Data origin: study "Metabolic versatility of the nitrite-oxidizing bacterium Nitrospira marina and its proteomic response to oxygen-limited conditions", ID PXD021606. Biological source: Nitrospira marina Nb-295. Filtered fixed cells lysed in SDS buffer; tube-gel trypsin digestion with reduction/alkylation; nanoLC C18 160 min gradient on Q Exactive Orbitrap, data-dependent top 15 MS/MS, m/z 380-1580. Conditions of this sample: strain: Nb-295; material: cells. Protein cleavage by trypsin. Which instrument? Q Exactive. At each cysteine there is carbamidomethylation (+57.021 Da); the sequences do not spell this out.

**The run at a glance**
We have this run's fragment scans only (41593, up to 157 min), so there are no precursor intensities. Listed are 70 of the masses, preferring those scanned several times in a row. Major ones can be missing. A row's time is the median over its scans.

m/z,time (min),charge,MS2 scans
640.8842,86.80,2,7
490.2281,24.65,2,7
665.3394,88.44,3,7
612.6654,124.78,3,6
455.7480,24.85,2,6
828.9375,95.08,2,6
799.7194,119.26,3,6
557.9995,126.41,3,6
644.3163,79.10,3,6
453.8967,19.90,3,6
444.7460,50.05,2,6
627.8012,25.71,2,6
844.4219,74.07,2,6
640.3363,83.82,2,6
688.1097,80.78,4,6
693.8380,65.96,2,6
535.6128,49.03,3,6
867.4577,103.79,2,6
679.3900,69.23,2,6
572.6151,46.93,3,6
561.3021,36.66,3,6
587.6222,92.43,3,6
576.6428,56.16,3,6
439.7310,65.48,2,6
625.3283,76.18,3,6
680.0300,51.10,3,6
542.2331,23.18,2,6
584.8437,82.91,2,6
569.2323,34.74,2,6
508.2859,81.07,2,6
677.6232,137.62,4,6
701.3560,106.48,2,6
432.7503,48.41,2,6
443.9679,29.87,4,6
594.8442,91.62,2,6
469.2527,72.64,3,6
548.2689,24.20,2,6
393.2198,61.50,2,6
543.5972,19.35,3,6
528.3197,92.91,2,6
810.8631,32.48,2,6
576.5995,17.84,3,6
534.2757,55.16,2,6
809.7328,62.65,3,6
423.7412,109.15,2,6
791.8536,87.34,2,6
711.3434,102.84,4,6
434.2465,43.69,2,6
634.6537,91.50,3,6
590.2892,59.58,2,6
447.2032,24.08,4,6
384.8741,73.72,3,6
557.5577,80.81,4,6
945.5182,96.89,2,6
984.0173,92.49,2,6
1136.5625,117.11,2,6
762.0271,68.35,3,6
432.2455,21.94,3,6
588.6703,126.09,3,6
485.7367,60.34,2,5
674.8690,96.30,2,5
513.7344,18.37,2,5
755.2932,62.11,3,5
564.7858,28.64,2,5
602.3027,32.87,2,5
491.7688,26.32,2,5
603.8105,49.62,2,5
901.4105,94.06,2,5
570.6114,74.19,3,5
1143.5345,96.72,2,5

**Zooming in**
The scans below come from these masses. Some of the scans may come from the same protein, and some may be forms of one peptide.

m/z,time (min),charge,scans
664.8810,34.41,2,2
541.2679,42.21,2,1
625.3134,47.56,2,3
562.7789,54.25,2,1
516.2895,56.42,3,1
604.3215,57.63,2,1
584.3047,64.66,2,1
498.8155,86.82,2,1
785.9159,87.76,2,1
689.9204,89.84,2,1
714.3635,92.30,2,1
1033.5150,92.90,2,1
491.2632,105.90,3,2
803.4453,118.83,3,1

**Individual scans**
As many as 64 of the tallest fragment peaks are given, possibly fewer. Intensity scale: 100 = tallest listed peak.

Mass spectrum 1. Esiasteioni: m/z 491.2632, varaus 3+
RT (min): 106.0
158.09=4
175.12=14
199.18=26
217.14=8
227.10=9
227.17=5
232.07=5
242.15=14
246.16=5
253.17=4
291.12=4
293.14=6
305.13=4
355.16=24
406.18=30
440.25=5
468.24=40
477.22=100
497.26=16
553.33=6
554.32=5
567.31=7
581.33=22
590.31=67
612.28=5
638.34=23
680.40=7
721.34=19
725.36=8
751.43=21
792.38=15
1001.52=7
Fragment assignments: [(158.09, "y1-NH3"), (175.12, "y1"), (232.07, "internal-AC"), (246.16, "y2"), (406.18, "y3"), (468.24, "internal-PE(+14.02)QV"), (477.22, "y4"), (553.33, "a5"), (567.31, "internal-PE(+14.02)QVV"), (581.33, "b5"), (590.31, "y5"), (638.34, "internal-PE(+14.02)QVVA"), (680.40, "b6"), (721.34, "y6"), (751.43, "b7"), (792.38, "y7")]
Assignment: IPE(+14.02)QVVAMLACAR
Match probability: 0.60
Protein: Acetate--CoA ligase (acsA, A0A0K2GF43, Nitrospira moscoviensis), if the peptide is right

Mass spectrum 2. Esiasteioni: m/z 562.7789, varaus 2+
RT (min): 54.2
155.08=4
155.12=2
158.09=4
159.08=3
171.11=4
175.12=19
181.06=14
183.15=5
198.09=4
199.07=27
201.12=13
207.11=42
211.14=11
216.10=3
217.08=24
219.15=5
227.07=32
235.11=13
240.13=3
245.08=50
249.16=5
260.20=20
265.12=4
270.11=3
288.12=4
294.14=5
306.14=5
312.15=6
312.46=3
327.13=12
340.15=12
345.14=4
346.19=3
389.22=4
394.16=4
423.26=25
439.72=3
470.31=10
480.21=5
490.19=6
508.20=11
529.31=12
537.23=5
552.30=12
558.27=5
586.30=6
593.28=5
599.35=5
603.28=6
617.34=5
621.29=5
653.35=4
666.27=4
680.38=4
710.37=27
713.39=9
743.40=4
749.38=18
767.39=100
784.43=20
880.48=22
Fragment assignments: [(159.08, "internal-GT"), (171.11, "internal-LG"), (198.09, "internal-GGT-H2O"), (216.10, "internal-GGT"), (217.08, "a2"), (227.07, "b2-H2O"), (245.08, "b2"), (260.20, "y2"), (270.11, "internal-GTE-H2O"), (288.12, "internal-GTE"), (340.15, "b3-H2O"), (394.16, "internal-TEY"), (423.26, "y3"), (552.30, "y4"), (653.35, "y5"), (710.37, "y6"), (749.38, "y7-H2O"), (767.39, "y7"), (880.48, "y8")]
Assignment: EDLGGTEYLK
Match probability: 0.99
Protein: Phosphoribosylformylglycinamidine synthase subunit PurL (purL, B3U4I2, Nitrospira defluvii)

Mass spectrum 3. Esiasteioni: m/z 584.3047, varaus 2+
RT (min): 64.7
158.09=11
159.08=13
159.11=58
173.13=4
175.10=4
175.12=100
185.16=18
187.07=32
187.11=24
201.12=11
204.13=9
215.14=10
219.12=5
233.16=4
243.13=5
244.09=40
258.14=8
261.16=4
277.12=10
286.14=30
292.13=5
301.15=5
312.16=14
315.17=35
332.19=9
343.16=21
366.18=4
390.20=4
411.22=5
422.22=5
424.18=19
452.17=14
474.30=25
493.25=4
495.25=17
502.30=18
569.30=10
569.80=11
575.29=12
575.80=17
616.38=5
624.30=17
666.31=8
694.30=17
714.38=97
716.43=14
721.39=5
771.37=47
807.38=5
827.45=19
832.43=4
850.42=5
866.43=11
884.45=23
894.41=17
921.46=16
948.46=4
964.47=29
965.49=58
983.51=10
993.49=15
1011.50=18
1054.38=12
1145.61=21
Fragment assignments: [(158.09, "y1-NH3"), (159.11, "a2"), (175.12, "y1"), (187.11, "b2"), (301.15, "b3"), (424.18, "a4"), (452.17, "b4"), (474.30, "y4"), (575.29, "precursor-H2O^2"), (575.80, "precursor-H2O^2+i"), (666.31, "a6"), (694.30, "b6"), (716.43, "y6"), (807.38, "b7"), (850.42, "y7-NH3"), (866.43, "a8"), (894.41, "b8"), (964.47, "y8-NH3"), (965.49, "a9"), (993.49, "b9")]
Assignment: SVNELELSVR with a sodium ion in place of a proton (+21.982 Da); the site is not settled
Match probability: 0.90
Protein: DNA-directed RNA polymerase subunit alpha (rpoA, A0A0K2G9L2, Nitrospira moscoviensis)

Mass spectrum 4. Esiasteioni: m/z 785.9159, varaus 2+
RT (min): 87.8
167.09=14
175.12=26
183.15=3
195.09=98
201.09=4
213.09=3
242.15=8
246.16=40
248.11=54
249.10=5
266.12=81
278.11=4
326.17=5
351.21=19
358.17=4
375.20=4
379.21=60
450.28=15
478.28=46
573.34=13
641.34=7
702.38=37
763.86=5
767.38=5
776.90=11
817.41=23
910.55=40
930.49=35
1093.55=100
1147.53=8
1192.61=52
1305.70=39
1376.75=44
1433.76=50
Fragment assignments: [(167.09, "a2"), (175.12, "y1"), (195.09, "b2"), (201.09, "internal-EA"), (242.15, "internal-GAI"), (246.16, "y2"), (248.11, "b3-H2O"), (266.12, "b3"), (351.21, "a4"), (358.17, "y3-NH3"), (375.20, "y3"), (379.21, "b4"), (450.28, "a5"), (478.28, "b5"), (573.34, "y5"), (641.34, "b6"), (702.38, "y6"), (776.90, "precursor-H2O^2"), (817.41, "y7"), (930.49, "y8"), (1093.55, "y9"), (1192.61, "y10"), (1305.70, "y11"), (1433.76, "y13")]
Assignment: HGAIVYLDEVVEAR
Match probability: 0.99
Protein: Protein CbbQ (cbbQ, A0A0K2GIM7, Nitrospira moscoviensis)

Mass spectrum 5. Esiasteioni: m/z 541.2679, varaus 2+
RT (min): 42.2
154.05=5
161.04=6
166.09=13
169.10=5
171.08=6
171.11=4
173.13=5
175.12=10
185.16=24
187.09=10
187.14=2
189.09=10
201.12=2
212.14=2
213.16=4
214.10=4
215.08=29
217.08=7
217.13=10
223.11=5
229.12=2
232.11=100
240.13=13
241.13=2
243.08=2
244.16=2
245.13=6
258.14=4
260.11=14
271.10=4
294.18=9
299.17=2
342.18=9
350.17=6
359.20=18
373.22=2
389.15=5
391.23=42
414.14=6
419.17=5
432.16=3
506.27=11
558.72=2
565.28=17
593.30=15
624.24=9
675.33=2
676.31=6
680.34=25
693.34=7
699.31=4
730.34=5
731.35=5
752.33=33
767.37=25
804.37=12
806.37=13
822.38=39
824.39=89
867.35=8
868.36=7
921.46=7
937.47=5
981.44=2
Fragment assignments: [(175.12, "y1"), (240.13, "b3-H2O"), (258.14, "b3"), (342.18, "y3-NH3"), (359.20, "y3"), (506.27, "y4"), (593.30, "y5"), (680.34, "y6"), (767.37, "y7"), (806.37, "y8-H2O"), (824.39, "y8"), (937.47, "y9")]
Assignment: GSIGSSSFPSR
Match probability: 0.99
Protein: Large ribosomal subunit protein uL3 (rplC, A0A0K2G9U3, Nitrospira moscoviensis)

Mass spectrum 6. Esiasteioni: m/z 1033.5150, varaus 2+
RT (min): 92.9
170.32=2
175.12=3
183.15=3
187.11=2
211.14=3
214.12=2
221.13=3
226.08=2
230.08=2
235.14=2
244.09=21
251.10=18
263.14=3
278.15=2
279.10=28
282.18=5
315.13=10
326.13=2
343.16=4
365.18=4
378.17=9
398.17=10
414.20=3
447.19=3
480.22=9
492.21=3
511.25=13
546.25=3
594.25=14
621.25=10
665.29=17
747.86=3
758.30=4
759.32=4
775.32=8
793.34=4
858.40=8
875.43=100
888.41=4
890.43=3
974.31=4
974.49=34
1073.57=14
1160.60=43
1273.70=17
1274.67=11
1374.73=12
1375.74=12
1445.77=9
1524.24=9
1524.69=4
Fragment assignments: [(183.15, "internal-PI-CO"), (187.11, "internal-SV"), (211.14, "internal-PI"), (214.12, "internal-VN"), (226.08, "internal-NE-H2O"), (230.08, "internal-ND"), (235.14, "internal-YV-CO"), (244.09, "internal-NE"), (251.10, "a2"), (263.14, "internal-YV"), (279.10, "b2"), (282.18, "internal-PIA"), (315.13, "internal-NEA"), (343.16, "internal-VNE"), (365.18, "y3"), (378.17, "b3"), (414.20, "internal-VNEA"), (480.22, "y4"), (492.21, "b4"), (511.25, "internal-PIAND"), (594.25, "y5"), (621.25, "b5"), (665.29, "y6"), (775.32, "b7-H2O"), (793.34, "b7"), (858.40, "y8-NH3"), (875.43, "y8"), (888.41, "b8-H2O"), (974.49, "y9"), (1073.57, "y10"), (1160.60, "y11"), (1273.70, "y12"), (1374.73, "y13"), (1375.74, "y13+i"), (1445.77, "y14")]
Assignment: DYVNEATISVVPIANDAM(+15.99)K
Match probability: 0.99
Protein: Ribonuclease Y (rny, A0ABM8RJZ5, Nitrospira defluvii)

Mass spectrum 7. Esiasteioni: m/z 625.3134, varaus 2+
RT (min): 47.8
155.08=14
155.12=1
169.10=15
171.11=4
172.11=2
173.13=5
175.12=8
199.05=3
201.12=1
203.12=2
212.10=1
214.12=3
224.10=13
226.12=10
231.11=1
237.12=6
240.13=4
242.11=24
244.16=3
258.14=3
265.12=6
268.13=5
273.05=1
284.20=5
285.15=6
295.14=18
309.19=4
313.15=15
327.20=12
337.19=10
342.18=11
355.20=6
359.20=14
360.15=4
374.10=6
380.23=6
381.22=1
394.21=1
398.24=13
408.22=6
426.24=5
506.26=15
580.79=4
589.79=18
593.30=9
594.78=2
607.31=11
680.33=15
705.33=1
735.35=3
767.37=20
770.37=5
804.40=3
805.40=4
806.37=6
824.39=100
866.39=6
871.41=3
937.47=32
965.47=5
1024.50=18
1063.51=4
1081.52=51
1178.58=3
Relative to scan 5, the neutral mass is about 168.09 Da heavier. Shared peaks include that scan's y1, y3, y5, y6, y7, y8 and y9. Shifted by that mass: scan 5's b3 to 426.24 (b5 here).
Fragment assignments: [(155.08, "internal-PG"), (169.10, "b2"), (171.11, "internal-IG"), (173.13, "internal-SI-CO"), (175.12, "y1"), (201.12, "internal-SI"), (224.10, "internal-PGS-H2O"), (226.12, "b3"), (240.13, "internal-GSI-H2O"), (242.11, "internal-PGS"), (258.14, "internal-GSI"), (285.15, "a4"), (295.14, "b4-H2O"), (313.15, "b4"), (342.18, "y3-NH3"), (355.20, "internal-PGSI"), (359.20, "y3"), (398.24, "a5"), (408.22, "b5-H2O"), (426.24, "b5"), (580.79, "y12-H2O^2"), (589.79, "y12^2"), (593.30, "y5"), (680.33, "y6"), (767.37, "y7"), (806.37, "y8-H2O"), (824.39, "y8"), (937.47, "y9"), (1024.50, "y10"), (1063.51, "y11-H2O"), (1081.52, "y11"), (1178.58, "y12")]
Assignment: APGSIGSSSFPSR
Match probability: 0.99
Protein: Large ribosomal subunit protein uL3 (rplC, A0A0K2G9U3, Nitrospira moscoviensis)

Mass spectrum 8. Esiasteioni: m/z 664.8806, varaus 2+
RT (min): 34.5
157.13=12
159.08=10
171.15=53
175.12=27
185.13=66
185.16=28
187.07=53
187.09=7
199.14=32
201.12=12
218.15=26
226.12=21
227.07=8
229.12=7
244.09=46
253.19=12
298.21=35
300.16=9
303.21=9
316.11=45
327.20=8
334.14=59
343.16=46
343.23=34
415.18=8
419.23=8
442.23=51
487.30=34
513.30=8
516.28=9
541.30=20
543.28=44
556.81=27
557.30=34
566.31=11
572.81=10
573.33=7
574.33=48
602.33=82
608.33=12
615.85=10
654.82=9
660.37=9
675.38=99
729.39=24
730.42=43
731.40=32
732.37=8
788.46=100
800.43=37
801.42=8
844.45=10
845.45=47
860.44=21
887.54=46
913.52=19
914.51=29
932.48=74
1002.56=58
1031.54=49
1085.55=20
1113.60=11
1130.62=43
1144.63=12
Fragment assignments: [(157.13, "a2"), (175.12, "y1"), (185.13, "b2"), (298.21, "b3"), (516.28, "y9^2"), (572.81, "y10^2"), (602.33, "y5"), (608.33, "y11^2"), (730.42, "y6"), (845.45, "y7"), (932.48, "y8"), (1031.54, "y9"), (1144.63, "y10")]
Assignment: IAIVSDKPQTTR
Match probability: 0.99
Protein: GTPase Era (era, A0ABM8RD60, Nitrospira defluvii)

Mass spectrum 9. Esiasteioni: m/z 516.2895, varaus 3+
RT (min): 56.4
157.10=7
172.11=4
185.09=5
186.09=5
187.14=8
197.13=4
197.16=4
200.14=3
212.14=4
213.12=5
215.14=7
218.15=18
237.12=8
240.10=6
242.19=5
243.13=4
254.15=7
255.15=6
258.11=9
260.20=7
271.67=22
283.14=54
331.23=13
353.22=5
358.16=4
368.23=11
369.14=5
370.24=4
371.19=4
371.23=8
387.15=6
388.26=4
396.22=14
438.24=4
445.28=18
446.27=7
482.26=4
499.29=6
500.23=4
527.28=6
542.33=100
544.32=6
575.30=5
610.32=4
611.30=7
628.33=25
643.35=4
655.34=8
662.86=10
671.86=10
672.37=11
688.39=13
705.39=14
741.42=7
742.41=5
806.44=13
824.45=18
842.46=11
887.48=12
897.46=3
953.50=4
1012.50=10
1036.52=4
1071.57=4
Fragment assignments: [(186.09, "internal-GQ"), (187.14, "internal-LT-CO"), (197.13, "internal-LT-H2O"), (215.14, "internal-LT"), (240.10, "internal-EQ-H2O"), (242.19, "b2"), (243.13, "internal-IE"), (258.11, "internal-EQ"), (260.20, "y2"), (271.67, "y5^2"), (283.14, "internal-PGQ"), (353.22, "b3-H2O"), (369.14, "internal-EQE-H2O"), (370.24, "y3-H2O"), (371.23, "b3"), (387.15, "internal-EQE"), (388.26, "y3"), (396.22, "internal-PGQI"), (445.28, "y4"), (482.26, "b4-NH3"), (499.29, "b4"), (542.33, "y5"), (610.32, "b5-H2O"), (611.30, "b5-NH3"), (628.33, "b5"), (705.39, "y6"), (806.44, "y7"), (824.45, "b7-H2O"), (842.46, "b7")]
Assignment: KIEQELTYPGQIK
Match probability: 0.99
Protein: Ribonuclease Y (rny, A0ABM8RJZ5, Nitrospira defluvii)

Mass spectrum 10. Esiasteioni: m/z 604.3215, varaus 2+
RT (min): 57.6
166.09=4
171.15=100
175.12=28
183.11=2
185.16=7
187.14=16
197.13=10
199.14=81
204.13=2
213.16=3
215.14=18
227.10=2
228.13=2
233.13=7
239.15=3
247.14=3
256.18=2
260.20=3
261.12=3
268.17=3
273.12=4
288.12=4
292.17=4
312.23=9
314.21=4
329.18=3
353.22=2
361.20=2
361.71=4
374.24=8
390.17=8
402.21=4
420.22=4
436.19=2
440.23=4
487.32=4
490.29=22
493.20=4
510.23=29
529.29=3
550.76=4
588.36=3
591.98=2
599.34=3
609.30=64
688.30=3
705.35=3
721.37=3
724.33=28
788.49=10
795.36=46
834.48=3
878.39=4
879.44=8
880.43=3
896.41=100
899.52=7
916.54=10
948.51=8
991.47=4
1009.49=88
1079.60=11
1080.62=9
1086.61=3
Fragment assignments: [(171.15, "a2"), (175.12, "y1"), (185.16, "internal-VI-CO"), (187.14, "internal-IT-CO"), (197.13, "internal-IT-H2O"), (199.14, "b2"), (213.16, "internal-VI"), (215.14, "internal-IT"), (273.12, "y2-NH3"), (288.12, "internal-TAD"), (312.23, "b3"), (314.21, "internal-VIT"), (436.19, "y3-NH3"), (493.20, "y4-NH3"), (510.23, "y4"), (599.34, "b6"), (609.30, "y5"), (724.33, "y6"), (795.36, "y7"), (878.39, "y8-H2O"), (896.41, "y8"), (991.47, "y9-H2O"), (1009.49, "y9")]
Assignment: VVITADVGYDR
Match probability: 0.99
Protein: a variant or close relative of Acetate--CoA ligase (acsA, A0A0K2GF43, Nitrospira moscoviensis)

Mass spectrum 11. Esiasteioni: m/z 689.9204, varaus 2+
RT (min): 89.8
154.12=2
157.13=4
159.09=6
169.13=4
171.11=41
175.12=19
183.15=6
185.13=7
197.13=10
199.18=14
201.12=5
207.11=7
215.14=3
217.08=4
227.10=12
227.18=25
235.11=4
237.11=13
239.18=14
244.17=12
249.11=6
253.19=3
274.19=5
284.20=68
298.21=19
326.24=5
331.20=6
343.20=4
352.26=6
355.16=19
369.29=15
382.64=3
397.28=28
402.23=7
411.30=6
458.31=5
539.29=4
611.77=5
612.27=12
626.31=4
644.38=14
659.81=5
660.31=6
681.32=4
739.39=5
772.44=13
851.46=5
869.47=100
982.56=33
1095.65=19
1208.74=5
Fragment assignments: [(171.11, "b2"), (175.12, "y1"), (199.18, "internal-LL-CO"), (227.18, "internal-LL"), (284.20, "b3"), (326.24, "internal-VLL"), (369.29, "a4"), (397.28, "b4"), (869.47, "y7"), (982.56, "y8"), (1095.65, "y9")]
Assignment: AVLLIGVFMLFR
Match probability: 0.80
Protein: RND efflux system, multidrug resistance protein (ttgB, D8PIS2, Nitrospira defluvii), if the peptide is right

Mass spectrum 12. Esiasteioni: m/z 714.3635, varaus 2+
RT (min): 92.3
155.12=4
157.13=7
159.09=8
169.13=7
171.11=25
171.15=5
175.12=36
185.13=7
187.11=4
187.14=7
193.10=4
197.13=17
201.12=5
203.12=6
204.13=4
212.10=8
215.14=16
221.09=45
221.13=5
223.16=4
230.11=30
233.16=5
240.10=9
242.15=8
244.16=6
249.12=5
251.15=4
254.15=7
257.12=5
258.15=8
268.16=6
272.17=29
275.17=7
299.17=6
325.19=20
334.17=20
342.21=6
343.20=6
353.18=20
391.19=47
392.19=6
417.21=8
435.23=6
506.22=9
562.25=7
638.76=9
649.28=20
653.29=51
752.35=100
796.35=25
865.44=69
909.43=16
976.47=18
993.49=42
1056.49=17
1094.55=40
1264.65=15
Fragment assignments: [(171.11, "b2"), (242.15, "b3"), (258.15, "y2-NH3"), (275.17, "y2"), (299.17, "b4"), (562.25, "y5"), (649.28, "y6"), (796.35, "y7"), (909.43, "y8"), (1056.49, "y9")]
Assignment: GIAGAFLFSGDDQK via the M+2 peak
Match probability: 0.90
Protein: ABC transporter ATP-binding protein (NSPZN2_30307, A0ABN7LND4, Nitrospira defluvii)

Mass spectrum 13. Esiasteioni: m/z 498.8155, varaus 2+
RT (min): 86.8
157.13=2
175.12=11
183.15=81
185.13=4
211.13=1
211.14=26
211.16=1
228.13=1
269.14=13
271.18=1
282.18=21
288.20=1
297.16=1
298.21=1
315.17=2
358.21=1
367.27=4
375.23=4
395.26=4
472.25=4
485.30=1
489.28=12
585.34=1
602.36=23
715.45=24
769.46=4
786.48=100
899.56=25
Fragment assignments: [(157.13, "internal-IA-CO"), (175.12, "y1"), (183.15, "a2"), (185.13, "internal-IA"), (211.14, "b2"), (228.13, "internal-LN"), (271.18, "y2-NH3"), (282.18, "b3"), (288.20, "y2"), (297.16, "internal-LNS-H2O"), (298.21, "internal-IAL"), (315.17, "internal-LNS"), (358.21, "y3-NH3"), (367.27, "a4"), (375.23, "y3"), (395.26, "b4"), (472.25, "y4-NH3"), (489.28, "y4"), (585.34, "y5-NH3"), (602.36, "y5"), (715.45, "y6"), (769.46, "y7-NH3"), (786.48, "y7"), (899.56, "y8")]
Assignment: PIALLNSLR
Match probability: 0.99
Protein: Phosphoribosylformylglycinamidine synthase subunit PurL (purL, B3U4I2, Nitrospira defluvii)

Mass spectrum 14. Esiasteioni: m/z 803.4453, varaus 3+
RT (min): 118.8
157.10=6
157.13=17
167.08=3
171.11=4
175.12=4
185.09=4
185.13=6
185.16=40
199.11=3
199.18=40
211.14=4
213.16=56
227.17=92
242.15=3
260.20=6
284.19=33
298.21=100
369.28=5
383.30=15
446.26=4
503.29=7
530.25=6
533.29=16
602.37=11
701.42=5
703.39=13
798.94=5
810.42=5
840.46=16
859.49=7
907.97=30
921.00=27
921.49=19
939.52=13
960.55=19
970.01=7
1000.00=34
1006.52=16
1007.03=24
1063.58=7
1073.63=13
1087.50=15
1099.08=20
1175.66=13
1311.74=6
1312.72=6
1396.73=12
Fragment assignments: [(175.12, "y1"), (185.16, "a2"), (213.16, "b2"), (242.15, "internal-AIG"), (284.19, "b3"), (298.21, "internal-LAI"), (503.29, "y5"), (602.37, "y6"), (701.42, "y7"), (798.94, "y16^2"), (859.49, "y9"), (921.00, "y18^2"), (960.55, "y10"), (1006.52, "y20^2"), (1007.03, "y20^2+i"), (1073.63, "y11"), (1311.74, "y13")]
Assignment: VLAIGNPFGLDHTLTTGVVSALGR
Match probability: 0.90
Protein: Peptidase S1C, HtrA family (NIDE0954, D8PBV7, Nitrospira defluvii)

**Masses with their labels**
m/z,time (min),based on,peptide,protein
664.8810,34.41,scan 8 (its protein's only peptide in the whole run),IAIVSDKPQTTR,era (rests on one peptide)
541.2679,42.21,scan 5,GSIGSSSFPSR,rplC
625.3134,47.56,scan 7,APGSIGSSSFPSR,rplC
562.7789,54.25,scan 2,EDLGGTEYLK,purL
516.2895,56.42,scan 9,KIEQELTYPGQIK,rny
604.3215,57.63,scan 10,VVITADVGYDR,a variant or close relative of acsA
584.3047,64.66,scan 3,"SVNELELSVR, carrying a sodium ion in place of a proton (+21.982 Da) at an undetermined site",rpoA
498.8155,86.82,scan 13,PIALLNSLR,purL
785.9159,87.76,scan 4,HGAIVYLDEVVEAR,cbbQ
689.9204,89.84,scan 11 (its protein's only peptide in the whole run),AVLLIGVFMLFR (uncertain),"ttgB, if the peptide is right (rests on one peptide)"
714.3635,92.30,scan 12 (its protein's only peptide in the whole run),GIAGAFLFSGDDQK via the M+2 peak,ABC transporter ATP-binding protein (A0ABN7LND4) (rests on one peptide)
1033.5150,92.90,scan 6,DYVNEATISVVPIANDAM(+15.99)K,rny
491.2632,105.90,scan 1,IPE(+14.02)QVVAMLACAR (uncertain),"acsA, if the peptide is right"
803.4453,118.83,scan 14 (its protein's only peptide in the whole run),VLAIGNPFGLDHTLTTGVVSALGR,"Peptidase S1C, HtrA family (D8PBV7) (rests on one peptide)"

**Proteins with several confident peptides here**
- Scans 2 and 13: 2 peptides of Phosphoribosylformylglycinamidine synthase subunit PurL (purL, B3U4I2, Nitrospira defluvii). These scans cover residues 123-131 and 582-591 of its 748 residues.
- Scans 5 and 7: 2 peptides of Large ribosomal subunit protein uL3 (rplC, A0A0K2G9U3, Nitrospira moscoviensis). These scans cover residues 139-151 of its 206 residues.
- Scans 6 and 9: 2 peptides of Ribonuclease Y (rny, A0ABM8RJZ5, Nitrospira defluvii). These scans cover residues 209-227 and 499-511 of its 525 residues.